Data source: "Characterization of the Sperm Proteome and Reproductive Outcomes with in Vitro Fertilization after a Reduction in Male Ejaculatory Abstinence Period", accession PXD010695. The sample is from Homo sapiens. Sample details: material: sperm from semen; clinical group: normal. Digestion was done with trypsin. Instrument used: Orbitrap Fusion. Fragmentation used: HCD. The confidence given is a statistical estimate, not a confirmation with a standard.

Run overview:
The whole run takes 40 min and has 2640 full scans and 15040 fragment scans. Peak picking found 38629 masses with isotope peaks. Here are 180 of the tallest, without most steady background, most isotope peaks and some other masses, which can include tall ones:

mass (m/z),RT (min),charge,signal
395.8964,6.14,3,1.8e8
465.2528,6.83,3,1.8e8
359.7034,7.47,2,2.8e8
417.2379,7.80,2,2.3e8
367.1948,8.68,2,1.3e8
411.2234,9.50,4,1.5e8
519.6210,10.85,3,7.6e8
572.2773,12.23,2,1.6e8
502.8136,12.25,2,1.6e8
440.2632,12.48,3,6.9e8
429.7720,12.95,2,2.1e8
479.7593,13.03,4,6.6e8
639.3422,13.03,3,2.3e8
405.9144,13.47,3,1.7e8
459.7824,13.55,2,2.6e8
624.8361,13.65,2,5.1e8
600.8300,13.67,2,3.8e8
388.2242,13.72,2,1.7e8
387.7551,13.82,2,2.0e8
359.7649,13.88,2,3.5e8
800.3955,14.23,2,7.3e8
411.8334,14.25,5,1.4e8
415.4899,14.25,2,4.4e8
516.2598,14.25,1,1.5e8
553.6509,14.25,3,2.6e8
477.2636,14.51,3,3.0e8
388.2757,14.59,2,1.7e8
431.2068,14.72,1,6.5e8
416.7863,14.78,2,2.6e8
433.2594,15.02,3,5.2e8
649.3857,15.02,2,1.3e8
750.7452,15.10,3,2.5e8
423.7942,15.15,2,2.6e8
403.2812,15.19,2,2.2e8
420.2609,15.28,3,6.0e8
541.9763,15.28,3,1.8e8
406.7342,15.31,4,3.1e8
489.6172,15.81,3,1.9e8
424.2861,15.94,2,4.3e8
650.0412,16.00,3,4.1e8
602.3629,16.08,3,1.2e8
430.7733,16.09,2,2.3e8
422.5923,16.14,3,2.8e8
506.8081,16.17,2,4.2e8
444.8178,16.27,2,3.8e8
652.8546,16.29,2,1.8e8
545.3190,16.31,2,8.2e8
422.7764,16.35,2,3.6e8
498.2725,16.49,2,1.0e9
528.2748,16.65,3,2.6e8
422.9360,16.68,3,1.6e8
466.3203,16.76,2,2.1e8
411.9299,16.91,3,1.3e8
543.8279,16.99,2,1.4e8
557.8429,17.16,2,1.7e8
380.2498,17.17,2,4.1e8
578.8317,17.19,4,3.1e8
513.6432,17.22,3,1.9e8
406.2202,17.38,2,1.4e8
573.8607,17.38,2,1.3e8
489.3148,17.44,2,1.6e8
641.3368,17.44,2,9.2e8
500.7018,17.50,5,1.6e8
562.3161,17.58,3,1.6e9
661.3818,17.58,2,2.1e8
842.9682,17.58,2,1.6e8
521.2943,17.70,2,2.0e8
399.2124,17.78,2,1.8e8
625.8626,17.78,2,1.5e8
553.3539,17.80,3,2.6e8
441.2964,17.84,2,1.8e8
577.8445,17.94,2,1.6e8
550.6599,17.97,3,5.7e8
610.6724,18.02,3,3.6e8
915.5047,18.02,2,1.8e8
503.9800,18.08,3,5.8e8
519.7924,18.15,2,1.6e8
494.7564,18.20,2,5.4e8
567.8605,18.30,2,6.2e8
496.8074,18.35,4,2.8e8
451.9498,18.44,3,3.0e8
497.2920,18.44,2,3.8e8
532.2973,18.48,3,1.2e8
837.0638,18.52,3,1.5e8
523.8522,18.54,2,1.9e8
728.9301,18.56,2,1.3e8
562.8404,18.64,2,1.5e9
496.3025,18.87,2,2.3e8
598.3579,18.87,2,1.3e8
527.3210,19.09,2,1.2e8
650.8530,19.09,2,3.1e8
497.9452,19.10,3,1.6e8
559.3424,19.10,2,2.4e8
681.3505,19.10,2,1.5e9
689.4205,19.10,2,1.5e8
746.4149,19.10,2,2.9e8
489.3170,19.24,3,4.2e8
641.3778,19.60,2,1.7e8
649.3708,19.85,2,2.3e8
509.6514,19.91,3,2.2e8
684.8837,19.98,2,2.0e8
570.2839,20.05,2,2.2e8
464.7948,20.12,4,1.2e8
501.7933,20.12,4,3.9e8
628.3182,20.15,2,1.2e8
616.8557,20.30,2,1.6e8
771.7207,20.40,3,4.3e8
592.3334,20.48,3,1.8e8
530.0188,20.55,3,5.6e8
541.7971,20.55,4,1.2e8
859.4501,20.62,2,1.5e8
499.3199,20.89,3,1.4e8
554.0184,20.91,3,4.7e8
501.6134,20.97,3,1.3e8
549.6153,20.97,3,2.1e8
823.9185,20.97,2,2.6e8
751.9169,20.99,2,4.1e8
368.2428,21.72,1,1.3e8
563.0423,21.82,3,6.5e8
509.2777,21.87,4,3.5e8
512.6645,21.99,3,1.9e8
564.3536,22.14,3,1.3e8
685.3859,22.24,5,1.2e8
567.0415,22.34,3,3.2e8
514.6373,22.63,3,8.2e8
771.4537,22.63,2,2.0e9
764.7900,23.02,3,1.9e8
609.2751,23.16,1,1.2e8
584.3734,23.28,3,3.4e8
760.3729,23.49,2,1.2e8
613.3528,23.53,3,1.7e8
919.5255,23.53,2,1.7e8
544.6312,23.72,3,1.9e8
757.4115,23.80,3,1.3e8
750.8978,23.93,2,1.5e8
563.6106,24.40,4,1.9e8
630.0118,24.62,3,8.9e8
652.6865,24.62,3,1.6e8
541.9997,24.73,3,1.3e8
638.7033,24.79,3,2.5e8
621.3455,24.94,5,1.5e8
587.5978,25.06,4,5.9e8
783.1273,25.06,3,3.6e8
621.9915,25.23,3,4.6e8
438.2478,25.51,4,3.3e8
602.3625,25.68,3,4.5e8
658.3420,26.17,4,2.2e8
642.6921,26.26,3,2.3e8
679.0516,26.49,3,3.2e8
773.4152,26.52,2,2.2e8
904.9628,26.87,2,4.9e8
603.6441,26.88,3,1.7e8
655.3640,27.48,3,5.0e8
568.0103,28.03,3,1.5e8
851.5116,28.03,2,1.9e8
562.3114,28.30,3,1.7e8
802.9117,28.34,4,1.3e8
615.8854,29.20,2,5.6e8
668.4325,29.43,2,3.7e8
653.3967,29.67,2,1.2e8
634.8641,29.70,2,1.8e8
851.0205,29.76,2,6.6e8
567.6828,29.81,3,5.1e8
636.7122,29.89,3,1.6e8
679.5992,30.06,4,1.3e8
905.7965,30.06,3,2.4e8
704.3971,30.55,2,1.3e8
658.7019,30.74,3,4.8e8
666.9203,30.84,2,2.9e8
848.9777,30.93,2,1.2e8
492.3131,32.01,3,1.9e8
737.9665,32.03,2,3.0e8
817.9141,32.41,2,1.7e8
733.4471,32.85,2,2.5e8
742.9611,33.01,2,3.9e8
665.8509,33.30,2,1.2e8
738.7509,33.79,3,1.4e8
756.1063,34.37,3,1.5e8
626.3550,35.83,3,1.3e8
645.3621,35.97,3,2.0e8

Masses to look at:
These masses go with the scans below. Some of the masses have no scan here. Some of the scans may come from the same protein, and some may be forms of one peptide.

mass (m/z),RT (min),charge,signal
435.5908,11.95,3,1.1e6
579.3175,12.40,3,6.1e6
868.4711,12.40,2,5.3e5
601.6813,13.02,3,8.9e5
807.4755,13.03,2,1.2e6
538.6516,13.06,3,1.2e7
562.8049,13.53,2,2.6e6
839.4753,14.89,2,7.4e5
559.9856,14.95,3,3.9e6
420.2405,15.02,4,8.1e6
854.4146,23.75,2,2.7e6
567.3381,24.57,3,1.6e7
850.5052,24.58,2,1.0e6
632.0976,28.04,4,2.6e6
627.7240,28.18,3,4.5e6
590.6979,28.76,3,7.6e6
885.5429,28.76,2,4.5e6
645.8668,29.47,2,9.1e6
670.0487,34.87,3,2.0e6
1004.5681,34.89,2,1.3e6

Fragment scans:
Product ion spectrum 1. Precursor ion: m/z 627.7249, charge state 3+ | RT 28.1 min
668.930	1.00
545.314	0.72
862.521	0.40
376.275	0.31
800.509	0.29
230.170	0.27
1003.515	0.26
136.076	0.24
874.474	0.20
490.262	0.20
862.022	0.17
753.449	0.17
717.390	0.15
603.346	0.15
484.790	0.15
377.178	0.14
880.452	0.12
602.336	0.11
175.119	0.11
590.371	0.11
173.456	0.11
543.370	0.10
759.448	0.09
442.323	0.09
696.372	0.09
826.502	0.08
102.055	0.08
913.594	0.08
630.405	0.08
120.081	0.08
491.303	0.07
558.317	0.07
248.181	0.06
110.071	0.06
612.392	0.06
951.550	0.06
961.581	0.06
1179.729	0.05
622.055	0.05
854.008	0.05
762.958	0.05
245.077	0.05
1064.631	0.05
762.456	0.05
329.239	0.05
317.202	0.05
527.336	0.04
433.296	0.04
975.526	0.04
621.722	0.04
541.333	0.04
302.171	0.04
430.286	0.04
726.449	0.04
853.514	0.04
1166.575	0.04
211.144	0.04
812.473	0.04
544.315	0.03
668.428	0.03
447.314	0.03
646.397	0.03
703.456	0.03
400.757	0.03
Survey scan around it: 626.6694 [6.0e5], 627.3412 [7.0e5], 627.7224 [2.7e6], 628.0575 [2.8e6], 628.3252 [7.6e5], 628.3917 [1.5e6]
Candidate peptides: {"[+229.1629]-SIDGPIRLPIVDK[+229.1629]": "99%"}
Interpreted peaks:
668.930	1.00 <y10²⁺>
545.314	0.72 <b3>
862.521	0.40 <unknown>
376.275	0.31 <y1>
800.509	0.29 <y5>
230.170	0.27 <tag ion>
1003.515	0.26 <unknown>
136.076	0.24 <unknown>
874.474	0.20 <unknown>
490.262	0.20 <unknown>
862.022	0.17 <unknown>
753.449	0.17 <b12²⁺>
717.390	0.15 <unknown>
603.346	0.15 <unknown>
484.790	0.15 <b7²⁺>
377.178	0.14 <unknown>
880.452	0.12 <unknown>
602.336	0.11 <b4>
175.119	0.11 <unknown>
590.371	0.11 <y3>
173.456	0.11 <unknown>
543.370	0.10 <unknown>
759.448	0.09 <unknown>
442.323	0.09 <unknown>
696.372	0.09 <unknown>
826.502	0.08 <unknown>
102.055	0.08 <unknown>
913.594	0.08 <y6>
630.405	0.08 <unknown>
120.081	0.08 <unknown>
491.303	0.07 <y2>
558.317	0.07 <unknown>
248.181	0.06 <unknown>
110.071	0.06 <unknown>
612.392	0.06 <unknown>
951.550	0.06 <b7-NH3>
961.581	0.06 <unknown>
1179.729	0.05 <unknown>
622.055	0.05 <parent-NH3³⁺>
854.008	0.05 <unknown>
762.958	0.05 <unknown>
245.077	0.05 <unknown>
1064.631	0.05 <b8-NH3>
762.456	0.05 <unknown>
329.239	0.05 <unknown>
317.202	0.05 <b1>
527.336	0.04 <unknown>
433.296	0.04 <unknown>
975.526	0.04 <unknown>
621.722	0.04 <parent-H2O³⁺>
541.333	0.04 <b8²⁺>
302.171	0.04 <unknown>
430.286	0.04 <b2>
726.449	0.04 <y11²⁺>
853.514	0.04 <unknown>
1166.575	0.04 <unknown>
211.144	0.04 <PI internal>
812.473	0.04 <b6>
544.315	0.03 <unknown>
668.428	0.03 <unknown>
447.314	0.03 <unknown>
646.397	0.03 <b10²⁺>
703.456	0.03 <y4>
400.757	0.03 <y5²⁺>
Likely co-fragmented peptide: [+229.1629]-VLTSEDEYNLLSDR, 3+, precursor 628.32. Ions: y1 175.12, y3 377.18, b2 442.32, y4 490.26, b3 543.37, y5 603.35, b4 630.41, y6 717.39, b5 759.45, b6 874.47, y7 880.45, b7 1003.52, b8 1166.58

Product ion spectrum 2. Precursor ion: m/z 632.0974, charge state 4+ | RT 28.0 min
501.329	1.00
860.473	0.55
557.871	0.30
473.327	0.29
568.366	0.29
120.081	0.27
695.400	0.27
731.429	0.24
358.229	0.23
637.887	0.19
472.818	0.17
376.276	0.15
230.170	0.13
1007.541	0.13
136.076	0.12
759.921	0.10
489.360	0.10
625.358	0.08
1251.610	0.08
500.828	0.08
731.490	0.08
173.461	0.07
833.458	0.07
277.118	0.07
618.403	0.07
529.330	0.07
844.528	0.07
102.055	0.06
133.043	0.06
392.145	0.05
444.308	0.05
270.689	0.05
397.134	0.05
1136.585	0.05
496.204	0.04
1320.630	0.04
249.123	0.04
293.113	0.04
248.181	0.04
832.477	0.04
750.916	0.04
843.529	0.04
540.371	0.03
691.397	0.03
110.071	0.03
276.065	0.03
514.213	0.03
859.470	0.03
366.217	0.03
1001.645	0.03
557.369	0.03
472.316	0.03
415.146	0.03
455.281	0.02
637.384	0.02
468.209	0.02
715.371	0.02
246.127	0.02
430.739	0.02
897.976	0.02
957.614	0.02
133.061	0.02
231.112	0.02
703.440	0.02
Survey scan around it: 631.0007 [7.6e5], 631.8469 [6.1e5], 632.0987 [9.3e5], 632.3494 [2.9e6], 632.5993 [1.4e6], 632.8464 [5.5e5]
Candidate peptides: {"[+229.1629]-QPLYEFEDC[+57.0215]LGGGK[+229.1629]PK[+229.1629]": "99%"}
Interpreted peaks:
501.329	1.00 <y6²⁺>
860.473	0.55 <b5>
557.871	0.30 <y7²⁺>
473.327	0.29 <y2>
568.366	0.29 <b3>
120.081	0.27 <F immonium>
695.400	0.27 <y9²⁺>
731.429	0.24 <b4>
358.229	0.23 <b1>
637.887	0.19 <y8²⁺>
472.818	0.17 <y5²⁺>
376.276	0.15 <y1>
230.170	0.13 <tag ion>
1007.541	0.13 <b6>
136.076	0.12 <Y immonium>
759.921	0.10 <y10²⁺>
489.360	0.10 <unknown>
625.358	0.08 <unknown>
1251.610	0.08 <b8>
500.828	0.08 <unknown>
731.490	0.08 <unknown>
173.461	0.07 <unknown>
833.458	0.07 <y11²⁺>
277.118	0.07 <EF internal>
618.403	0.07 <unknown>
529.330	0.07 <GGGK[+229.1629] internal>
844.528	0.07 <unknown>
102.055	0.06 <E immonium>
133.043	0.06 <C(cam) immonium>
392.145	0.05 <FED internal>
444.308	0.05 <y4²⁺>
270.689	0.05 <unknown>
397.134	0.05 <unknown>
1136.585	0.05 <b7>
496.204	0.04 <unknown>
1320.630	0.04 <unknown>
249.123	0.04 <EF-CO internal>
293.113	0.04 <YE internal>
248.181	0.04 <unknown>
832.477	0.04 <a5>
750.916	0.04 <y10-H2O²⁺>
843.529	0.04 <unknown>
540.371	0.03 <a3>
691.397	0.03 <unknown>
110.071	0.03 <unknown>
276.065	0.03 <DC[+57.0215] internal>
514.213	0.03 <unknown>
859.470	0.03 <unknown>
366.217	0.03 <unknown>
1001.645	0.03 <y6>
557.369	0.03 <unknown>
472.316	0.03 <unknown>
415.146	0.03 <unknown>
455.281	0.02 <b2>
637.384	0.02 <unknown>
468.209	0.02 <unknown>
715.371	0.02 <unknown>
246.127	0.02 <unknown>
430.739	0.02 <unknown>
897.976	0.02 <y12²⁺>
957.614	0.02 <unknown>
133.061	0.02 <unknown>
231.112	0.02 <unknown>
703.440	0.02 <unknown>

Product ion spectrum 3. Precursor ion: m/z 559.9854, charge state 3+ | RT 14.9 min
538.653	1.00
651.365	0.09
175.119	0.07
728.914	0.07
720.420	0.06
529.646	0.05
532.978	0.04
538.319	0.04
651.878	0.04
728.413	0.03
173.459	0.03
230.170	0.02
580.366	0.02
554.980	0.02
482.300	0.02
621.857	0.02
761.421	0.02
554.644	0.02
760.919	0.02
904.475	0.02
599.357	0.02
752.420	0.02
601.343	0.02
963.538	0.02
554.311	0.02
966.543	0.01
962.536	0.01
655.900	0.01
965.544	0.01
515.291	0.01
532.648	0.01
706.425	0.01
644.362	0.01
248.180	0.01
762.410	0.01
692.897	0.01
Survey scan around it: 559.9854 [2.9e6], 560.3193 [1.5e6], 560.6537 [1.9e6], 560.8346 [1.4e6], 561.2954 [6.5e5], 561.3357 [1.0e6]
Candidate peptides: {"[+229.1629]-M[+15.9949]GPLINRPHLER": "90%"}
Interpreted peaks:
538.653	1.00 <parent-CH4SO³⁺>
651.365	0.09 <y5>
175.119	0.07 <y1>
728.914	0.07 <unknown>
720.420	0.06 <unknown>
529.646	0.05 <unknown>
532.978	0.04 <unknown>
538.319	0.04 <unknown>
651.878	0.04 <unknown>
728.413	0.03 <unknown>
173.459	0.03 <unknown>
230.170	0.02 <tag ion>
580.366	0.02 <b4-CH4SO>
554.980	0.02 <unknown>
482.300	0.02 <unknown>
621.857	0.02 <unknown>
761.421	0.02 <unknown>
554.644	0.02 <unknown>
760.919	0.02 <unknown>
904.475	0.02 <y7-NH3>
599.357	0.02 <unknown>
752.420	0.02 <b11²⁺>
601.343	0.02 <unknown>
963.538	0.02 <unknown>
554.311	0.02 <y4>
966.543	0.01 <unknown>
962.536	0.01 <unknown>
655.900	0.01 <unknown>
965.544	0.01 <unknown>
515.291	0.01 <unknown>
532.648	0.01 <unknown>
706.425	0.01 <unknown>
644.362	0.01 <b4>
248.180	0.01 <unknown>
762.410	0.01 <unknown>
692.897	0.01 <unknown>

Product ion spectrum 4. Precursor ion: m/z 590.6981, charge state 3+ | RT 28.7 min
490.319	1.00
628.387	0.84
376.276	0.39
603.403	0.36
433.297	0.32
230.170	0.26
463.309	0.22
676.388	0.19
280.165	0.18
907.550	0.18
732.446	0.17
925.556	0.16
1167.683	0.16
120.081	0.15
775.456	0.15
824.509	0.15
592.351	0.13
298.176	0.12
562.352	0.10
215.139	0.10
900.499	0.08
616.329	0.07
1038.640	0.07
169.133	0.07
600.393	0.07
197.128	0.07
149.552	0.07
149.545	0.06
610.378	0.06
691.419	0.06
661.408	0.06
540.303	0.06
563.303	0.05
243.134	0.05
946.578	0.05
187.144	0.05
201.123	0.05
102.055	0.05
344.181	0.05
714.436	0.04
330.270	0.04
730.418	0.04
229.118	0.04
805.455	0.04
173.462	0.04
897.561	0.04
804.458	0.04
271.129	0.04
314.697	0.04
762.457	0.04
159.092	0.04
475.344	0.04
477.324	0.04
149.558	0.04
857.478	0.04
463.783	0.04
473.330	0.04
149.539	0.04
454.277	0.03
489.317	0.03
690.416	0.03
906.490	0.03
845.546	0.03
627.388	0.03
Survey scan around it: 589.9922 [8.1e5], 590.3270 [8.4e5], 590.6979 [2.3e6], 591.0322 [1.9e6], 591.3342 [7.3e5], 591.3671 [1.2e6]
Candidate peptides: {"[+229.1629]-GIK[+100.0160]PVTLELGGK[+229.1629]": "90%"}
Interpreted peaks:
490.319	1.00 <y3>
628.387	0.84 <b3>
376.276	0.39 <y1>
603.403	0.36 <y4>
433.297	0.32 <y2>
230.170	0.26 <tag ion>
463.309	0.22 <unknown>
676.388	0.19 <unknown>
280.165	0.18 <PVT-H2O internal>
907.550	0.18 <b6-H2O>
732.446	0.17 <y5>
925.556	0.16 <b6>
1167.683	0.16 <b8>
120.081	0.15 <unknown>
775.456	0.15 <unknown>
824.509	0.15 <b5>
592.351	0.13 <unknown>
298.176	0.12 <PVT internal>
562.352	0.10 <unknown>
215.139	0.10 <TL internal>
900.499	0.08 <unknown>
616.329	0.07 <unknown>
1038.640	0.07 <b7>
169.133	0.07 <PV-CO internal>
600.393	0.07 <a3>
197.128	0.07 <PV internal>
149.552	0.07 <unknown>
149.545	0.06 <unknown>
610.378	0.06 <b3-H2O>
691.419	0.06 <unknown>
661.408	0.06 <unknown>
540.303	0.06 <PVTLE internal>
563.303	0.05 <unknown>
243.134	0.05 <LE internal>
946.578	0.05 <y7>
187.144	0.05 <TL-CO internal>
201.123	0.05 <VT internal>
102.055	0.05 <E immonium>
344.181	0.05 <TLE internal>
714.436	0.04 <y5-H2O>
330.270	0.04 <unknown>
730.418	0.04 <unknown>
229.118	0.04 <unknown>
805.455	0.04 <unknown>
173.462	0.04 <unknown>
897.561	0.04 <a6>
804.458	0.04 <unknown>
271.129	0.04 <unknown>
314.697	0.04 <b3²⁺>
762.457	0.04 <unknown>
159.092	0.04 <unknown>
475.344	0.04 <unknown>
477.324	0.04 <unknown>
149.558	0.04 <unknown>
857.478	0.04 <unknown>
463.783	0.04 <unknown>
473.330	0.04 <unknown>
149.539	0.04 <unknown>
454.277	0.03 <b6-H2O²⁺>
489.317	0.03 <unknown>
690.416	0.03 <unknown>
906.490	0.03 <unknown>
845.546	0.03 <unknown>
627.388	0.03 <unknown>

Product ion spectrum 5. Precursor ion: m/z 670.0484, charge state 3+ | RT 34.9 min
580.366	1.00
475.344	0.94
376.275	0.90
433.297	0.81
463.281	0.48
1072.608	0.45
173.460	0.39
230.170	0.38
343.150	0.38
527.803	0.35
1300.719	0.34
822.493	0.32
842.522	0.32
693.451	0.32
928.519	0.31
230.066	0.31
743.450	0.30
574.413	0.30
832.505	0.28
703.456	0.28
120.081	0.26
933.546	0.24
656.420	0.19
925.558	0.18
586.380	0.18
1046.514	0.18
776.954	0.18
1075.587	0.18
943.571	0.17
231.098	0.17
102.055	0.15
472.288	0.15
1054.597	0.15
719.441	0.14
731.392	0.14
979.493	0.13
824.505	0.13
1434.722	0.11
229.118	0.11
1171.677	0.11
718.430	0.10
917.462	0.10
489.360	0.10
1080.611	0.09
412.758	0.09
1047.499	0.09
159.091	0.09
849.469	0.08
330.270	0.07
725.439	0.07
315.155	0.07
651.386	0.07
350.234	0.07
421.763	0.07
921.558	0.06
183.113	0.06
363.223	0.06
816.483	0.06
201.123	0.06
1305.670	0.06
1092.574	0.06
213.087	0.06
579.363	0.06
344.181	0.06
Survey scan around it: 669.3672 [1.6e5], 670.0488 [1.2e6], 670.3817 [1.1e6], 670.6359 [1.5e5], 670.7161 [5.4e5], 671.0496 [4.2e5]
Candidate peptides: {"[+229.1629]-EILDK[+100.0160]FTEEVVK[+229.1629]": "90%"}
Interpreted peaks:
580.366	1.00 <unknown>
475.344	0.94 <y2>
376.275	0.90 <y1>
433.297	0.81 <unknown>
463.281	0.48 <unknown>
1072.608	0.45 <unknown>
173.460	0.39 <unknown>
230.170	0.38 <tag ion>
343.150	0.38 <unknown>
527.803	0.35 <unknown>
1300.719	0.34 <unknown>
822.493	0.32 <unknown>
842.522	0.32 <unknown>
693.451	0.32 <unknown>
928.519	0.31 <b5>
230.066	0.31 <unknown>
743.450	0.30 <unknown>
574.413	0.30 <y3>
832.505	0.28 <y5>
703.456	0.28 <y4>
120.081	0.26 <F immonium>
933.546	0.24 <y6>
656.420	0.19 <unknown>
925.558	0.18 <unknown>
586.380	0.18 <unknown>
1046.514	0.18 <unknown>
776.954	0.18 <unknown>
1075.587	0.18 <b6>
943.571	0.17 <unknown>
231.098	0.17 <unknown>
102.055	0.15 <E immonium>
472.288	0.15 <unknown>
1054.597	0.15 <unknown>
719.441	0.14 <unknown>
731.392	0.14 <unknown>
979.493	0.13 <unknown>
824.505	0.13 <unknown>
1434.722	0.11 <b9>
229.118	0.11 <unknown>
1171.677	0.11 <unknown>
718.430	0.10 <unknown>
917.462	0.10 <unknown>
489.360	0.10 <unknown>
1080.611	0.09 <y7>
412.758	0.09 <unknown>
1047.499	0.09 <unknown>
159.091	0.09 <unknown>
849.469	0.08 <unknown>
330.270	0.07 <unknown>
725.439	0.07 <unknown>
315.155	0.07 <unknown>
651.386	0.07 <unknown>
350.234	0.07 <unknown>
421.763	0.07 <unknown>
921.558	0.06 <unknown>
183.113	0.06 <unknown>
363.223	0.06 <unknown>
816.483	0.06 <unknown>
201.123	0.06 <unknown>
1305.670	0.06 <b8>
1092.574	0.06 <unknown>
213.087	0.06 <unknown>
579.363	0.06 <unknown>
344.181	0.06 <unknown>

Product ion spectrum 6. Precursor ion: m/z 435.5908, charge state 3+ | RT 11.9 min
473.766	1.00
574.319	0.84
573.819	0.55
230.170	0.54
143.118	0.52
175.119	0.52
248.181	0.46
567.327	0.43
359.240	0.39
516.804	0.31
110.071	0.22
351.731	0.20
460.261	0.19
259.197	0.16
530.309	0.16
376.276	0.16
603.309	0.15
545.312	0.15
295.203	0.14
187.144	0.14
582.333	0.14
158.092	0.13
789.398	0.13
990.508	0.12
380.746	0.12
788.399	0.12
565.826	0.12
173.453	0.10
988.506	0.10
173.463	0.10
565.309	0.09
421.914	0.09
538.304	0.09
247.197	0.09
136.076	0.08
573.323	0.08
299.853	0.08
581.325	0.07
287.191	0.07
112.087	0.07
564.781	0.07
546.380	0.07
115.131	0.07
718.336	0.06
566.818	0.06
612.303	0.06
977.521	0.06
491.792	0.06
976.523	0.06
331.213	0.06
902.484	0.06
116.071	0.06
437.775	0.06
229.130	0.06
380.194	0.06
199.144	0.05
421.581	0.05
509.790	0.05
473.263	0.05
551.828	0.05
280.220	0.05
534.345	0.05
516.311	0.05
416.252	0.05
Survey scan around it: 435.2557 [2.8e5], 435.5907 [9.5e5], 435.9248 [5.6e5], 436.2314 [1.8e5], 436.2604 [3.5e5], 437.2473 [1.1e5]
Candidate peptides: {"[+229.1629]-K[+229.1629]DEDIAR": "99%"}
Interpreted peaks:
473.766	1.00 <b4²⁺>
574.319	0.84 <unknown>
573.819	0.55 <unknown>
230.170	0.54 <tag ion>
143.118	0.52 <unknown>
175.119	0.52 <y1>
248.181	0.46 <unknown>
567.327	0.43 <unknown>
359.240	0.39 <y3>
516.804	0.31 <unknown>
110.071	0.22 <unknown>
351.731	0.20 <b2²⁺>
460.261	0.19 <unknown>
259.197	0.16 <unknown>
530.309	0.16 <b5²⁺>
376.276	0.16 <unknown>
603.309	0.15 <y5>
545.312	0.15 <unknown>
295.203	0.14 <unknown>
187.144	0.14 <unknown>
582.333	0.14 <unknown>
158.092	0.13 <y1-NH3>
789.398	0.13 <unknown>
990.508	0.12 <unknown>
380.746	0.12 <unknown>
788.399	0.12 <unknown>
565.826	0.12 <b6²⁺>
173.453	0.10 <unknown>
988.506	0.10 <unknown>
173.463	0.10 <unknown>
565.309	0.09 <unknown>
421.914	0.09 <unknown>
538.304	0.09 <unknown>
247.197	0.09 <unknown>
136.076	0.08 <unknown>
573.323	0.08 <unknown>
299.853	0.08 <unknown>
581.325	0.07 <unknown>
287.191	0.07 <unknown>
112.087	0.07 <R-NH3 immonium>
564.781	0.07 <unknown>
546.380	0.07 <unknown>
115.131	0.07 <unknown>
718.336	0.06 <y6>
566.818	0.06 <unknown>
612.303	0.06 <unknown>
977.521	0.06 <unknown>
491.792	0.06 <unknown>
976.523	0.06 <unknown>
331.213	0.06 <unknown>
902.484	0.06 <unknown>
116.071	0.06 <unknown>
437.775	0.06 <unknown>
229.130	0.06 <y2-NH3>
380.194	0.06 <unknown>
199.144	0.05 <unknown>
421.581	0.05 <unknown>
509.790	0.05 <unknown>
473.263	0.05 <unknown>
551.828	0.05 <unknown>
280.220	0.05 <unknown>
534.345	0.05 <unknown>
516.311	0.05 <unknown>
416.252	0.05 <b3²⁺>

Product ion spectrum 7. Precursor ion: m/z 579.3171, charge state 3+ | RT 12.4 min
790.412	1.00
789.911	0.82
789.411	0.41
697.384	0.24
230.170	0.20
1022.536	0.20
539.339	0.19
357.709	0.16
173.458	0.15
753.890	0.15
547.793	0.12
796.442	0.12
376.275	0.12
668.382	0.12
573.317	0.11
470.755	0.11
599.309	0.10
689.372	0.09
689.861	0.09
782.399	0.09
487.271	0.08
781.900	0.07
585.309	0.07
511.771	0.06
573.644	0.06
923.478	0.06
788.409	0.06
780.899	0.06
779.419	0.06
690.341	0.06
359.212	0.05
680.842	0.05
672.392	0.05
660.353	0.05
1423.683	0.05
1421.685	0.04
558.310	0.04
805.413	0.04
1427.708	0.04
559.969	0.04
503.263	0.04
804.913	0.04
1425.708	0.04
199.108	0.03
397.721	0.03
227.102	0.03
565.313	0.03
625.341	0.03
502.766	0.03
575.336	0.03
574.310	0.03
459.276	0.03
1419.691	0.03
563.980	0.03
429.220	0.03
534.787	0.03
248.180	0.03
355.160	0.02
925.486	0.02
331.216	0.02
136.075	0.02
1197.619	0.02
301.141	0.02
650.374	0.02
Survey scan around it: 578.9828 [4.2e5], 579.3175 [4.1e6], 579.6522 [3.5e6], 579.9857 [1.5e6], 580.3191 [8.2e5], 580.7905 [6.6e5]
Candidate peptides: {"[+229.1629]-EQARPEQEYK[+229.1629]": "99%"}
Interpreted peaks:
790.412	1.00 <unknown>
789.911	0.82 <unknown>
789.411	0.41 <unknown>
697.384	0.24 <b4-NH3>
230.170	0.20 <tag ion>
1022.536	0.20 <y6>
539.339	0.19 <y2>
357.709	0.16 <b4²⁺>
173.458	0.15 <unknown>
753.890	0.15 <unknown>
547.793	0.12 <unknown>
796.442	0.12 <y4>
376.275	0.12 <y1>
668.382	0.12 <y3>
573.317	0.11 <parent-H2O³⁺>
470.755	0.11 <b6²⁺>
599.309	0.10 <b8²⁺>
689.372	0.09 <y9²⁺>
689.861	0.09 <unknown>
782.399	0.09 <unknown>
487.271	0.08 <b2>
781.900	0.07 <unknown>
585.309	0.07 <unknown>
511.771	0.06 <y6²⁺>
573.644	0.06 <parent-NH3³⁺>
923.478	0.06 <b6-NH3>
788.409	0.06 <unknown>
780.899	0.06 <unknown>
779.419	0.06 <y4-NH3>
690.341	0.06 <unknown>
359.212	0.05 <b1>
680.842	0.05 <b9²⁺>
672.392	0.05 <unknown>
660.353	0.05 <unknown>
1423.683	0.05 <unknown>
1421.685	0.04 <unknown>
558.310	0.04 <b3>
805.413	0.04 <unknown>
1427.708	0.04 <unknown>
559.969	0.04 <unknown>
503.263	0.04 <y6-NH3²⁺>
804.913	0.04 <unknown>
1425.708	0.04 <unknown>
199.108	0.03 <unknown>
397.721	0.03 <b5-NH3²⁺>
227.102	0.03 <unknown>
565.313	0.03 <unknown>
625.341	0.03 <y8²⁺>
502.766	0.03 <y6-H2O²⁺>
575.336	0.03 <unknown>
574.310	0.03 <unknown>
459.276	0.03 <a2>
1419.691	0.03 <unknown>
563.980	0.03 <unknown>
429.220	0.03 <unknown>
534.787	0.03 <b7²⁺>
248.180	0.03 <unknown>
355.160	0.02 <PEQ internal>
925.486	0.02 <y5>
331.216	0.02 <a1>
136.075	0.02 <Y immonium>
1197.619	0.02 <b8>
301.141	0.02 <unknown>
650.374	0.02 <y3-H2O>

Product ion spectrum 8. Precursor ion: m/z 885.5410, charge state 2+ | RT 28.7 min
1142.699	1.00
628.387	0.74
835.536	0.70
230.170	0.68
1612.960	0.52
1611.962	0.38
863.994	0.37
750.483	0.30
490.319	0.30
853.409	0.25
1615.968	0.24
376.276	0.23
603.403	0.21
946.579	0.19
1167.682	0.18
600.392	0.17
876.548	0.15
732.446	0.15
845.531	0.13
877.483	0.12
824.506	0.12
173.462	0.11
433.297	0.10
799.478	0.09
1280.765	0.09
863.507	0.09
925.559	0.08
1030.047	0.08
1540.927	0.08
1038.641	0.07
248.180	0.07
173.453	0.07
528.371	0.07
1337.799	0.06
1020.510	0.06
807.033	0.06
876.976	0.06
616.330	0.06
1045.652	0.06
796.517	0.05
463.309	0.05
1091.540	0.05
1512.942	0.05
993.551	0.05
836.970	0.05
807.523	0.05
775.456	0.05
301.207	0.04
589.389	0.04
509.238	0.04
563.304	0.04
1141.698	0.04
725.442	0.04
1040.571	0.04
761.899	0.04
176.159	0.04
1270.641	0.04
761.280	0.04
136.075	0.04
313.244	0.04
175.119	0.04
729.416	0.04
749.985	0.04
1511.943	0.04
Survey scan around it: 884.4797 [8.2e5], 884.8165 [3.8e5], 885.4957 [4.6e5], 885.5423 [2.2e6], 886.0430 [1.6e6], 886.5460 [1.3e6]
The same neutral mass as scan 4, at another charge and at about the same time. Shared peaks include that scan's b7, b8, y1, y2, y3, y4, y5 and y7.
Candidate peptides: {"[+229.1629]-GIK[+100.0160]PVTLELGGK[+229.1629]": "90%"}
Interpreted peaks:
1142.699	1.00 <y9>
628.387	0.74 <b3>
835.536	0.70 <unknown>
230.170	0.68 <tag ion>
1612.960	0.52 <unknown>
1611.962	0.38 <unknown>
863.994	0.37 <unknown>
750.483	0.30 <unknown>
490.319	0.30 <y3>
853.409	0.25 <unknown>
1615.968	0.24 <unknown>
376.276	0.23 <y1>
603.403	0.21 <y4>
946.579	0.19 <y7>
1167.682	0.18 <b8>
600.392	0.17 <a3>
876.548	0.15 <unknown>
732.446	0.15 <y5>
845.531	0.13 <y6>
877.483	0.12 <unknown>
824.506	0.12 <b5>
173.462	0.11 <unknown>
433.297	0.10 <y2>
799.478	0.09 <unknown>
1280.765	0.09 <b9>
863.507	0.09 <unknown>
925.559	0.08 <b6>
1030.047	0.08 <unknown>
1540.927	0.08 <unknown>
1038.641	0.07 <b7>
248.180	0.07 <unknown>
173.453	0.07 <unknown>
528.371	0.07 <unknown>
1337.799	0.06 <b10>
1020.510	0.06 <unknown>
807.033	0.06 <unknown>
876.976	0.06 <unknown>
616.330	0.06 <unknown>
1045.652	0.06 <y8>
796.517	0.05 <a5>
463.309	0.05 <unknown>
1091.540	0.05 <unknown>
1512.942	0.05 <unknown>
993.551	0.05 <unknown>
836.970	0.05 <unknown>
807.523	0.05 <unknown>
775.456	0.05 <unknown>
301.207	0.04 <unknown>
589.389	0.04 <unknown>
509.238	0.04 <unknown>
563.304	0.04 <unknown>
1141.698	0.04 <unknown>
725.442	0.04 <b4>
1040.571	0.04 <unknown>
761.899	0.04 <unknown>
176.159	0.04 <unknown>
1270.641	0.04 <unknown>
761.280	0.04 <unknown>
136.075	0.04 <unknown>
313.244	0.04 <unknown>
175.119	0.04 <unknown>
729.416	0.04 <unknown>
749.985	0.04 <unknown>
1511.943	0.04 <unknown>

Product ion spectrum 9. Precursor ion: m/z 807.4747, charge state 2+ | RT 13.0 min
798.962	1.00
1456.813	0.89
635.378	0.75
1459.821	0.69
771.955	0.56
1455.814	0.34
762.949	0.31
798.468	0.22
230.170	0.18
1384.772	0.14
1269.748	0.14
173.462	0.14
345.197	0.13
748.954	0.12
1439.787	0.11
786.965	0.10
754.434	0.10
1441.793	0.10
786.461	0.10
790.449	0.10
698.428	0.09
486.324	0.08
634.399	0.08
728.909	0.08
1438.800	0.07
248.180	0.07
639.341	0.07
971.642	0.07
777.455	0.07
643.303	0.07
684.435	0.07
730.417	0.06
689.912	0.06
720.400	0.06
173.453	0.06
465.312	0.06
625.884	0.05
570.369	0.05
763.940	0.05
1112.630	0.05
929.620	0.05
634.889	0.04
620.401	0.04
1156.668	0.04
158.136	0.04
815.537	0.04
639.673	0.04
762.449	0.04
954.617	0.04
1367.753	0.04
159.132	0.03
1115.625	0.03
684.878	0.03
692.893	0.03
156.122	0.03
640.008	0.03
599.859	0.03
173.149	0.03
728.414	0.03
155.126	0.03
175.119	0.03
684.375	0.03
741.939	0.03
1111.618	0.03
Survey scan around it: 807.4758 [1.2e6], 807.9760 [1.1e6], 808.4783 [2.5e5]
Candidate peptides: {"[+229.1629]-DLK[+229.1629]RPAQQEA": "99%"}
Interpreted peaks:
798.962	1.00 <parent-NH3²⁺>
1456.813	0.89 <unknown>
635.378	0.75 <y9²⁺>
1459.821	0.69 <unknown>
771.955	0.56 <unknown>
1455.814	0.34 <unknown>
762.949	0.31 <b9²⁺>
798.468	0.22 <parent-H2O²⁺>
230.170	0.18 <tag ion>
1384.772	0.14 <unknown>
1269.748	0.14 <y9>
173.462	0.14 <unknown>
345.197	0.13 <b1>
748.954	0.12 <unknown>
1439.787	0.11 <unknown>
786.965	0.10 <unknown>
754.434	0.10 <b9-NH3²⁺>
1441.793	0.10 <unknown>
786.461	0.10 <unknown>
790.449	0.10 <unknown>
698.428	0.09 <b8²⁺>
486.324	0.08 <unknown>
634.399	0.08 <b7²⁺>
728.909	0.08 <unknown>
1438.800	0.07 <unknown>
248.180	0.07 <unknown>
639.341	0.07 <unknown>
971.642	0.07 <b4>
777.455	0.07 <unknown>
643.303	0.07 <y6>
684.435	0.07 <unknown>
730.417	0.06 <unknown>
689.912	0.06 <b8-NH3²⁺>
720.400	0.06 <unknown>
173.453	0.06 <unknown>
465.312	0.06 <unknown>
625.884	0.05 <b7-NH3²⁺>
570.369	0.05 <b6²⁺>
763.940	0.05 <unknown>
1112.630	0.05 <unknown>
929.620	0.05 <unknown>
634.889	0.04 <unknown>
620.401	0.04 <unknown>
1156.668	0.04 <y8>
158.136	0.04 <unknown>
815.537	0.04 <b3>
639.673	0.04 <unknown>
762.449	0.04 <unknown>
954.617	0.04 <b4-NH3>
1367.753	0.04 <unknown>
159.132	0.03 <unknown>
1115.625	0.03 <unknown>
684.878	0.03 <unknown>
692.893	0.03 <unknown>
156.122	0.03 <unknown>
640.008	0.03 <unknown>
599.859	0.03 <unknown>
173.149	0.03 <unknown>
728.414	0.03 <unknown>
155.126	0.03 <unknown>
175.119	0.03 <unknown>
684.375	0.03 <unknown>
741.939	0.03 <unknown>
1111.618	0.03 <unknown>

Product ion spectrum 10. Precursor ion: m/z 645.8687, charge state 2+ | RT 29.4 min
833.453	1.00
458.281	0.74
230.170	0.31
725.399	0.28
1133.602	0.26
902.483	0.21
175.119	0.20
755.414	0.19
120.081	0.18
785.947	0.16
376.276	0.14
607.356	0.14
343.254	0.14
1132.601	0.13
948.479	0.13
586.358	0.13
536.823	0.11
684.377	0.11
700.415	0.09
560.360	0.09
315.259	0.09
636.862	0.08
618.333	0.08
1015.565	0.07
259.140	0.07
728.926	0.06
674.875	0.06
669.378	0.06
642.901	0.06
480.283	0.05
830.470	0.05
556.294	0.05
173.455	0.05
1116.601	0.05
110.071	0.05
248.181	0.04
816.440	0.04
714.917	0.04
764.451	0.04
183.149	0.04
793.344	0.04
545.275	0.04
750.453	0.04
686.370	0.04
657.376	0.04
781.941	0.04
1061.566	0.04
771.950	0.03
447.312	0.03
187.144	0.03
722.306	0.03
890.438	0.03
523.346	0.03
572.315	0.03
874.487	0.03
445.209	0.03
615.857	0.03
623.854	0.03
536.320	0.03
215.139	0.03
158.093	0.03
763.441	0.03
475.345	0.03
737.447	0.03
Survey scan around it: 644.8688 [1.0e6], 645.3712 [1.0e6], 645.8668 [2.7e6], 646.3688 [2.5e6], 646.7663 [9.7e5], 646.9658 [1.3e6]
Candidate peptides: {"[+229.1629]-IDPEAFITR": "99%"}
Interpreted peaks:
833.453	1.00 <y7>
458.281	0.74 <b2>
230.170	0.31 <tag ion>
725.399	0.28 <unknown>
1133.602	0.26 <unknown>
902.483	0.21 <b6>
175.119	0.20 <y1>
755.414	0.19 <b5>
120.081	0.18 <F immonium>
785.947	0.16 <unknown>
376.276	0.14 <unknown>
607.356	0.14 <y5>
343.254	0.14 <b1>
1132.601	0.13 <unknown>
948.479	0.13 <y8>
586.358	0.13 <unknown>
536.823	0.11 <unknown>
684.377	0.11 <b4>
700.415	0.09 <unknown>
560.360	0.09 <unknown>
315.259	0.09 <a1>
636.862	0.08 <parent-H2O²⁺>
618.333	0.08 <unknown>
1015.565	0.07 <b7>
259.140	0.07 <y2-NH3>
728.926	0.06 <unknown>
674.875	0.06 <unknown>
669.378	0.06 <unknown>
642.901	0.06 <unknown>
480.283	0.05 <unknown>
830.470	0.05 <unknown>
556.294	0.05 <unknown>
173.455	0.05 <unknown>
1116.601	0.05 <unknown>
110.071	0.05 <unknown>
248.181	0.04 <unknown>
816.440	0.04 <unknown>
714.917	0.04 <unknown>
764.451	0.04 <unknown>
183.149	0.04 <unknown>
793.344	0.04 <unknown>
545.275	0.04 <unknown>
750.453	0.04 <unknown>
686.370	0.04 <unknown>
657.376	0.04 <unknown>
781.941	0.04 <unknown>
1061.566	0.04 <unknown>
771.950	0.03 <unknown>
447.312	0.03 <unknown>
187.144	0.03 <IT-CO internal>
722.306	0.03 <unknown>
890.438	0.03 <unknown>
523.346	0.03 <unknown>
572.315	0.03 <unknown>
874.487	0.03 <a6>
445.209	0.03 <PEAF internal>
615.857	0.03 <unknown>
623.854	0.03 <unknown>
536.320	0.03 <y4>
215.139	0.03 <IT internal>
158.093	0.03 <y1-NH3>
763.441	0.03 <unknown>
475.345	0.03 <unknown>
737.447	0.03 <unknown>
Likely co-fragmented peptide: [+229.1629]-NPDIFTEVANC[+57.0215]C[+57.0215]IR, 3+, precursor 646.65. Ions: b3 556.29, b4 669.38, y5 722.31, y6 793.34, b5 816.44

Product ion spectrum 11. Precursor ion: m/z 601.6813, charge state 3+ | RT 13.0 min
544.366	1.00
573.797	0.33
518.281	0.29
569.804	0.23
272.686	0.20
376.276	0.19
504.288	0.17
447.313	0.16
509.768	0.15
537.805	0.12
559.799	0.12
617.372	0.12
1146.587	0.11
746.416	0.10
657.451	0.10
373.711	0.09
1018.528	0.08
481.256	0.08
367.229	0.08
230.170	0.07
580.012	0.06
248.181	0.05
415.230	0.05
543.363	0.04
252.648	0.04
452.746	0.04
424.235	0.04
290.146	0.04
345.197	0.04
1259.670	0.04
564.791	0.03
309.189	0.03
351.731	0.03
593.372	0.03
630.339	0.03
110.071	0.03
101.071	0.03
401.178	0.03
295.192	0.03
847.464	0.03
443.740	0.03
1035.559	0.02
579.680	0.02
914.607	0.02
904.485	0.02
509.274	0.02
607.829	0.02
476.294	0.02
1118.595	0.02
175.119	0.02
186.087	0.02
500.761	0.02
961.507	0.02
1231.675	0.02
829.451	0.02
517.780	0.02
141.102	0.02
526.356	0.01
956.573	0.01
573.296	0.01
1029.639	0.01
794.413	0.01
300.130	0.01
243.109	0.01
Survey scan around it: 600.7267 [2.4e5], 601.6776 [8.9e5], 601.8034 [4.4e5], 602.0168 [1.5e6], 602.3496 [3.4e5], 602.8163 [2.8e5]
Candidate peptides: {"[+229.1629]-HHIETGGGQLPAK[+229.1629]": "99%"}
Interpreted peaks:
544.366	1.00 <y3>
573.797	0.33 <b9²⁺>
518.281	0.29 <unknown>
569.804	0.23 <unknown>
272.686	0.20 <y3²⁺>
376.276	0.19 <y1>
504.288	0.17 <b2>
447.313	0.16 <y2>
509.768	0.15 <b8²⁺>
537.805	0.12 <unknown>
559.799	0.12 <unknown>
617.372	0.12 <b3>
1146.587	0.11 <b9>
746.416	0.10 <b4>
657.451	0.10 <y4>
373.711	0.09 <b4²⁺>
1018.528	0.08 <b8>
481.256	0.08 <b7²⁺>
367.229	0.08 <b1>
230.170	0.07 <tag ion>
580.012	0.06 <unknown>
248.181	0.05 <unknown>
415.230	0.05 <b5-H2O²⁺>
543.363	0.04 <unknown>
252.648	0.04 <b2²⁺>
452.746	0.04 <b6²⁺>
424.235	0.04 <b5²⁺>
290.146	0.04 <unknown>
345.197	0.04 <unknown>
1259.670	0.04 <b10>
564.791	0.03 <b9-H2O²⁺>
309.189	0.03 <b3²⁺>
351.731	0.03 <unknown>
593.372	0.03 <unknown>
630.339	0.03 <b10²⁺>
110.071	0.03 <H immonium>
101.071	0.03 <Q immonium>
401.178	0.03 <unknown>
295.192	0.03 <unknown>
847.464	0.03 <b5>
443.740	0.03 <b6-H2O²⁺>
1035.559	0.02 <unknown>
579.680	0.02 <unknown>
914.607	0.02 <unknown>
904.485	0.02 <b6>
509.274	0.02 <unknown>
607.829	0.02 <unknown>
476.294	0.02 <a2>
1118.595	0.02 <a9>
175.119	0.02 <unknown>
186.087	0.02 <GQ internal>
500.761	0.02 <b8-H2O²⁺>
961.507	0.02 <b7>
1231.675	0.02 <a10>
829.451	0.02 <b5-H2O>
517.780	0.02 <unknown>
141.102	0.02 <unknown>
526.356	0.01 <y3-H2O>
956.573	0.01 <y8>
573.296	0.01 <unknown>
1029.639	0.01 <unknown>
794.413	0.01 <unknown>
300.130	0.01 <GGGQ internal>
243.109	0.01 <GGQ internal>

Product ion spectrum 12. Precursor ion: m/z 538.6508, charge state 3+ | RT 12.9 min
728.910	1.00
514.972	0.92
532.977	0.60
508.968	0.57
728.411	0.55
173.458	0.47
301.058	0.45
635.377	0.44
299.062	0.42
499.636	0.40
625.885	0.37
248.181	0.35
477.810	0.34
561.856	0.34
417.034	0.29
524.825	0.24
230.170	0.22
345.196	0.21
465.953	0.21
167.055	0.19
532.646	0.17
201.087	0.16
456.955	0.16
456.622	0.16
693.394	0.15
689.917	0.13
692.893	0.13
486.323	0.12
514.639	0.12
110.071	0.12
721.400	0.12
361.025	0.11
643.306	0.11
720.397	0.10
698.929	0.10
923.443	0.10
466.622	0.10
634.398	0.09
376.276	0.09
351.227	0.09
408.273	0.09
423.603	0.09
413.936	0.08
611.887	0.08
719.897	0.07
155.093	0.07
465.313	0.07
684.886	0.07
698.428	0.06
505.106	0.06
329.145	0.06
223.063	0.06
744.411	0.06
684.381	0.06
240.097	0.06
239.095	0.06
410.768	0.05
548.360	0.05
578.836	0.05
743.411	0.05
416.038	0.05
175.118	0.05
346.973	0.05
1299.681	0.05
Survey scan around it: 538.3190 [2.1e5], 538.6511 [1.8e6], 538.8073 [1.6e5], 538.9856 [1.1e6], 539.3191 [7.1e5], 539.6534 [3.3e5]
Same neutral mass as scan 9, at another charge and at about the same time. Recurring here: scan 9's b1, b7²⁺, b8²⁺, y6 and y9²⁺.
Candidate peptides: {"[+229.1629]-DLK[+229.1629]RPAQQEA": "99%"}
Interpreted peaks:
728.910	1.00 <unknown>
514.972	0.92 <unknown>
532.977	0.60 <parent-NH3³⁺>
508.968	0.57 <unknown>
728.411	0.55 <unknown>
173.458	0.47 <unknown>
301.058	0.45 <unknown>
635.377	0.44 <y9²⁺>
299.062	0.42 <unknown>
499.636	0.40 <unknown>
625.885	0.37 <b7-NH3²⁺>
248.181	0.35 <unknown>
477.810	0.34 <b4-NH3²⁺>
561.856	0.34 <b6-NH3²⁺>
417.034	0.29 <unknown>
524.825	0.24 <unknown>
230.170	0.22 <tag ion>
345.196	0.21 <b1>
465.953	0.21 <unknown>
167.055	0.19 <unknown>
532.646	0.17 <parent-H2O³⁺>
201.087	0.16 <y2-H2O>
456.955	0.16 <unknown>
456.622	0.16 <unknown>
693.394	0.15 <unknown>
689.917	0.13 <b8-NH3²⁺>
692.893	0.13 <unknown>
486.323	0.12 <b4²⁺>
514.639	0.12 <unknown>
110.071	0.12 <unknown>
721.400	0.12 <unknown>
361.025	0.11 <unknown>
643.306	0.11 <y6>
720.397	0.10 <unknown>
698.929	0.10 <b8²⁺ iso1>
923.443	0.10 <unknown>
466.622	0.10 <unknown>
634.398	0.09 <b7²⁺>
376.276	0.09 <unknown>
351.227	0.09 <unknown>
408.273	0.09 <b3²⁺>
423.603	0.09 <unknown>
413.936	0.08 <unknown>
611.887	0.08 <unknown>
719.897	0.07 <unknown>
155.093	0.07 <unknown>
465.313	0.07 <unknown>
684.886	0.07 <unknown>
698.428	0.06 <b8²⁺>
505.106	0.06 <unknown>
329.145	0.06 <y3-H2O>
223.063	0.06 <unknown>
744.411	0.06 <unknown>
684.381	0.06 <unknown>
240.097	0.06 <unknown>
239.095	0.06 <unknown>
410.768	0.05 <unknown>
548.360	0.05 <unknown>
578.836	0.05 <y8²⁺>
743.411	0.05 <unknown>
416.038	0.05 <unknown>
175.118	0.05 <unknown>
346.973	0.05 <unknown>
1299.681	0.05 <unknown>

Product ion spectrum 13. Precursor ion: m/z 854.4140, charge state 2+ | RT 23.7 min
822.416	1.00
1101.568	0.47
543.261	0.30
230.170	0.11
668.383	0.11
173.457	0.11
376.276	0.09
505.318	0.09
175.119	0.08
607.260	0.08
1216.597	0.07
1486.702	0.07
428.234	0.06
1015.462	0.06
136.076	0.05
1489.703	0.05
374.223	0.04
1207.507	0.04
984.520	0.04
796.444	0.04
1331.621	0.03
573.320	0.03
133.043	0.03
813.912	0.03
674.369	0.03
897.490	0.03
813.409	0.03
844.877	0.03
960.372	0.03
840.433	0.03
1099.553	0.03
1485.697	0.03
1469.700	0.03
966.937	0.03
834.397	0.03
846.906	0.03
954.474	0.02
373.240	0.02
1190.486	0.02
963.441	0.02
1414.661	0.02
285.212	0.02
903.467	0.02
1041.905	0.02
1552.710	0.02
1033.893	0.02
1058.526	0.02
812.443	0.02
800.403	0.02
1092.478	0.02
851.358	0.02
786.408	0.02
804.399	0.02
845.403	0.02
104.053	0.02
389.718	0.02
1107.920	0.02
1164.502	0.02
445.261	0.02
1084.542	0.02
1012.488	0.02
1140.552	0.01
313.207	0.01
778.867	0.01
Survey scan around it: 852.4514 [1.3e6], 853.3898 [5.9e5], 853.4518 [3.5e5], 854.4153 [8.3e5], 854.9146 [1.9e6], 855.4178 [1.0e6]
Candidate peptides: {"[+229.1629]-M[+15.9949]DDPTVNWSIER": "99%"}
Interpreted peaks:
822.416	1.00 <parent-CH4SO²⁺>
1101.568	0.47 <y9>
543.261	0.30 <b3-CH4SO>
230.170	0.11 <tag ion>
668.383	0.11 <unknown>
173.457	0.11 <unknown>
376.276	0.09 <unknown>
505.318	0.09 <unknown>
175.119	0.08 <y1>
607.260	0.08 <b3>
1216.597	0.07 <y10>
1486.702	0.07 <unknown>
428.234	0.06 <b2-CH4SO>
1015.462	0.06 <unknown>
136.076	0.05 <unknown>
1489.703	0.05 <unknown>
374.223	0.04 <unknown>
1207.507	0.04 <unknown>
984.520	0.04 <unknown>
796.444	0.04 <unknown>
1331.621	0.03 <y11>
573.320	0.03 <unknown>
133.043	0.03 <unknown>
813.912	0.03 <unknown>
674.369	0.03 <unknown>
897.490	0.03 <unknown>
813.409	0.03 <unknown>
844.877	0.03 <unknown>
960.372	0.03 <unknown>
840.433	0.03 <b6-CH4SO>
1099.553	0.03 <unknown>
1485.697	0.03 <unknown>
1469.700	0.03 <unknown>
966.937	0.03 <unknown>
834.397	0.03 <unknown>
846.906	0.03 <unknown>
954.474	0.02 <b7-CH4SO>
373.240	0.02 <unknown>
1190.486	0.02 <unknown>
963.441	0.02 <unknown>
1414.661	0.02 <unknown>
285.212	0.02 <unknown>
903.467	0.02 <y7>
1041.905	0.02 <unknown>
1552.710	0.02 <unknown>
1033.893	0.02 <unknown>
1058.526	0.02 <unknown>
812.443	0.02 <unknown>
800.403	0.02 <unknown>
1092.478	0.02 <unknown>
851.358	0.02 <unknown>
786.408	0.02 <unknown>
804.399	0.02 <y6>
845.403	0.02 <parent-H2O²⁺>
104.053	0.02 <M immonium>
389.718	0.02 <unknown>
1107.920	0.02 <unknown>
1164.502	0.02 <unknown>
445.261	0.02 <unknown>
1084.542	0.02 <y9-NH3>
1012.488	0.02 <unknown>
1140.552	0.01 <b8-CH4SO>
313.207	0.01 <unknown>
778.867	0.01 <unknown>

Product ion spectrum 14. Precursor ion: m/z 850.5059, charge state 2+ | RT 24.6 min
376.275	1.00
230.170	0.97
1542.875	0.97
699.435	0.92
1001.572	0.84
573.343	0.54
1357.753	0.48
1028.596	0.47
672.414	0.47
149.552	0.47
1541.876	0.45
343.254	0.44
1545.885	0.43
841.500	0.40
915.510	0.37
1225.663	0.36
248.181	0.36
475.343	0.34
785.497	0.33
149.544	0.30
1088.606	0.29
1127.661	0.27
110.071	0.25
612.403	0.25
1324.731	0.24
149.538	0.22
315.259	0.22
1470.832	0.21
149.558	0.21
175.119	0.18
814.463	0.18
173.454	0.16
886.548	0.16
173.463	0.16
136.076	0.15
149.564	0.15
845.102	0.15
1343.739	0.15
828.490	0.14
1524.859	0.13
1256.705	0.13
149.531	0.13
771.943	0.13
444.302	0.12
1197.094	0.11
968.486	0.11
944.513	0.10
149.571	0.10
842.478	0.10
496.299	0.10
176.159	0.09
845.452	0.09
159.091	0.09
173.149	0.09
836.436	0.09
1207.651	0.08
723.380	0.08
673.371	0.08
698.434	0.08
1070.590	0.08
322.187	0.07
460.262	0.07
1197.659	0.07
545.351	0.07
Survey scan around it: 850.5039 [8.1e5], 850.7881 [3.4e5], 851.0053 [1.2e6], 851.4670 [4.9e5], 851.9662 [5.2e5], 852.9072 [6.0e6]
Candidate peptides: {"[+229.1629]-LTEVLTDSHVK[+229.1629]": "99%"}
Interpreted peaks:
376.275	1.00 <y1>
230.170	0.97 <tag ion>
1542.875	0.97 <unknown>
699.435	0.92 <y4>
1001.572	0.84 <b7>
573.343	0.54 <b3>
1357.753	0.48 <y10>
1028.596	0.47 <y7>
672.414	0.47 <b4>
149.552	0.47 <unknown>
1541.876	0.45 <unknown>
343.254	0.44 <b1>
1545.885	0.43 <unknown>
841.500	0.40 <parent-H2O²⁺>
915.510	0.37 <y6>
1225.663	0.36 <b9>
248.181	0.36 <unknown>
475.343	0.34 <y2>
785.497	0.33 <b5>
149.544	0.30 <unknown>
1088.606	0.29 <b8>
1127.661	0.27 <y8>
110.071	0.25 <H immonium>
612.403	0.25 <y3>
1324.731	0.24 <b10>
149.538	0.22 <unknown>
315.259	0.22 <a1>
1470.832	0.21 <unknown>
149.558	0.21 <unknown>
175.119	0.18 <unknown>
814.463	0.18 <y5>
173.454	0.16 <unknown>
886.548	0.16 <b6>
173.463	0.16 <unknown>
136.076	0.15 <unknown>
149.564	0.15 <unknown>
845.102	0.15 <unknown>
1343.739	0.15 <unknown>
828.490	0.14 <unknown>
1524.859	0.13 <unknown>
1256.705	0.13 <y9>
149.531	0.13 <unknown>
771.943	0.13 <unknown>
444.302	0.12 <b2>
1197.094	0.11 <unknown>
968.486	0.11 <unknown>
944.513	0.10 <unknown>
149.571	0.10 <unknown>
842.478	0.10 <unknown>
496.299	0.10 <unknown>
176.159	0.09 <unknown>
845.452	0.09 <unknown>
159.091	0.09 <unknown>
173.149	0.09 <unknown>
836.436	0.09 <unknown>
1207.651	0.08 <b9-H2O>
723.380	0.08 <unknown>
673.371	0.08 <unknown>
698.434	0.08 <unknown>
1070.590	0.08 <b8-H2O>
322.187	0.07 <unknown>
460.262	0.07 <unknown>
1197.659	0.07 <unknown>
545.351	0.07 <a3>

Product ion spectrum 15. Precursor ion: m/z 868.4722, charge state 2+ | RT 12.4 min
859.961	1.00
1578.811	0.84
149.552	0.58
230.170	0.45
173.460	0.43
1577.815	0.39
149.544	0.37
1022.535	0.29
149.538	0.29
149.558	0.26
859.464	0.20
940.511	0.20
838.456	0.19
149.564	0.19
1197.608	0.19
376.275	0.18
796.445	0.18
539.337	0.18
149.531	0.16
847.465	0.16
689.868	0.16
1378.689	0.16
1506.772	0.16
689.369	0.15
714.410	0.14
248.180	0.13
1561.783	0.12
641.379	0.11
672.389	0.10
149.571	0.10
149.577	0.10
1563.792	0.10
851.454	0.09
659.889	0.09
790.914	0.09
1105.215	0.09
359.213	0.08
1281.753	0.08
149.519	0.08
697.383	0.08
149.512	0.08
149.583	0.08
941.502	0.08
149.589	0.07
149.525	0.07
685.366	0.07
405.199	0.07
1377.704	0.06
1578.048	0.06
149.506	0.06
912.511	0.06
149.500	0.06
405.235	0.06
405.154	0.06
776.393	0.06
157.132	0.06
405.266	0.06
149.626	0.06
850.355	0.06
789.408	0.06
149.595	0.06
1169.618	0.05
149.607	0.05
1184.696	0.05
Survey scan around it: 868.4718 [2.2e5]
Same neutral mass as scan 7, in a different charge state and at about the same time. The peaks in common include scan 7's b1, b8, y1, y2, y4, y6 and y9²⁺.
Candidate peptides: {"[+229.1629]-EQARPEQEYK[+229.1629]": "98%"}
Interpreted peaks:
859.961	1.00 <parent-NH3²⁺>
1578.811	0.84 <unknown>
149.552	0.58 <unknown>
230.170	0.45 <tag ion>
173.460	0.43 <unknown>
1577.815	0.39 <unknown>
149.544	0.37 <unknown>
1022.535	0.29 <y6>
149.538	0.29 <unknown>
149.558	0.26 <unknown>
859.464	0.20 <parent-H2O²⁺>
940.511	0.20 <b6>
838.456	0.19 <unknown>
149.564	0.19 <unknown>
1197.608	0.19 <b8>
376.275	0.18 <y1>
796.445	0.18 <y4>
539.337	0.18 <y2>
149.531	0.16 <unknown>
847.465	0.16 <unknown>
689.868	0.16 <y9²⁺ iso1>
1378.689	0.16 <unknown>
1506.772	0.16 <unknown>
689.369	0.15 <y9²⁺>
714.410	0.14 <b4>
248.180	0.13 <unknown>
1561.783	0.12 <unknown>
641.379	0.11 <unknown>
672.389	0.10 <unknown>
149.571	0.10 <unknown>
149.577	0.10 <unknown>
1563.792	0.10 <unknown>
851.454	0.09 <unknown>
659.889	0.09 <unknown>
790.914	0.09 <unknown>
1105.215	0.09 <unknown>
359.213	0.08 <b1>
1281.753	0.08 <unknown>
149.519	0.08 <unknown>
697.383	0.08 <b4-NH3>
149.512	0.08 <unknown>
149.583	0.08 <unknown>
941.502	0.08 <unknown>
149.589	0.07 <unknown>
149.525	0.07 <unknown>
685.366	0.07 <unknown>
405.199	0.07 <unknown>
1377.704	0.06 <unknown>
1578.048	0.06 <unknown>
149.506	0.06 <unknown>
912.511	0.06 <a6>
149.500	0.06 <unknown>
405.235	0.06 <unknown>
405.154	0.06 <unknown>
776.393	0.06 <unknown>
157.132	0.06 <unknown>
405.266	0.06 <unknown>
149.626	0.06 <unknown>
850.355	0.06 <unknown>
789.408	0.06 <unknown>
149.595	0.06 <unknown>
1169.618	0.05 <a8>
149.607	0.05 <unknown>
1184.696	0.05 <unknown>

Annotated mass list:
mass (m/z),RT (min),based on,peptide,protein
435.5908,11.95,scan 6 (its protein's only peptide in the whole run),[+229.1629]-K[+229.1629]DEDIAR,CCDC50 (rests on one peptide)
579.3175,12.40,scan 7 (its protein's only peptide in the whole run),[+229.1629]-EQARPEQEYK[+229.1629],ACTL9 (rests on one peptide)
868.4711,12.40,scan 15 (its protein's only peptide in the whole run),[+229.1629]-EQARPEQEYK[+229.1629],ACTL9 (rests on one peptide)
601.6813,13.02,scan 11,[+229.1629]-HHIETGGGQLPAK[+229.1629],GCN1
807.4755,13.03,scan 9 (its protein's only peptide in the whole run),[+229.1629]-DLK[+229.1629]RPAQQEA,CAB39 (rests on one peptide)
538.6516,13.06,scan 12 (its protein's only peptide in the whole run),[+229.1629]-DLK[+229.1629]RPAQQEA,CAB39 (rests on one peptide)
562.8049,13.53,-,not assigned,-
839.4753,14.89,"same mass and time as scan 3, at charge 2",[+229.1629]-M[+15.9949]GPLINRPHLER,ALDH9A1
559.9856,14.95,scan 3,[+229.1629]-M[+15.9949]GPLINRPHLER,ALDH9A1
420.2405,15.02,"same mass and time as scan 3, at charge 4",[+229.1629]-M[+15.9949]GPLINRPHLER,ALDH9A1
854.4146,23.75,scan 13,[+229.1629]-M[+15.9949]DDPTVNWSIER,GSPT2
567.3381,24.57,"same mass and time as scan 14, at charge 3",[+229.1629]-LTEVLTDSHVK[+229.1629],GCN1
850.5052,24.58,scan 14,[+229.1629]-LTEVLTDSHVK[+229.1629],GCN1
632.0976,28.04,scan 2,[+229.1629]-QPLYEFEDC[+57.0215]LGGGK[+229.1629]PK[+229.1629],ATG7
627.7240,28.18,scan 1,[+229.1629]-SIDGPIRLPIVDK[+229.1629],GSPT2
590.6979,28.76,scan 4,[+229.1629]-GIK[+100.0160]PVTLELGGK[+229.1629],ALDH9A1
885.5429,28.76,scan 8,[+229.1629]-GIK[+100.0160]PVTLELGGK[+229.1629],ALDH9A1
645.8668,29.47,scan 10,[+229.1629]-IDPEAFITR,GCN1
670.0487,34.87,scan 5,[+229.1629]-EILDK[+100.0160]FTEEVVK[+229.1629],ALDH9A1
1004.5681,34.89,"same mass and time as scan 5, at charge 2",[+229.1629]-EILDK[+100.0160]FTEEVVK[+229.1629],ALDH9A1

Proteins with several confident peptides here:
- Scans 1 and 13: 2 peptides of Eukaryotic peptide chain release factor GTP-binding subunit ERF3B (GSPT2, Q8IYD1). These scans cover residues 351-362 and 426-438 of its 628 residues.
- Scans 3, 4, 5 and 8: 3 peptides of 4-trimethylaminobutyraldehyde dehydrogenase (ALDH9A1, P49189). These scans cover residues 247-258, 299-310 and 327-338 of its 494 residues.
- Scans 10, 11 and 14: 3 peptides of Stalled ribosome sensor GCN1 (GCN1, Q92616). These scans cover residues 696-704, 1543-1553 and 2538-2550 of its 2671 residues.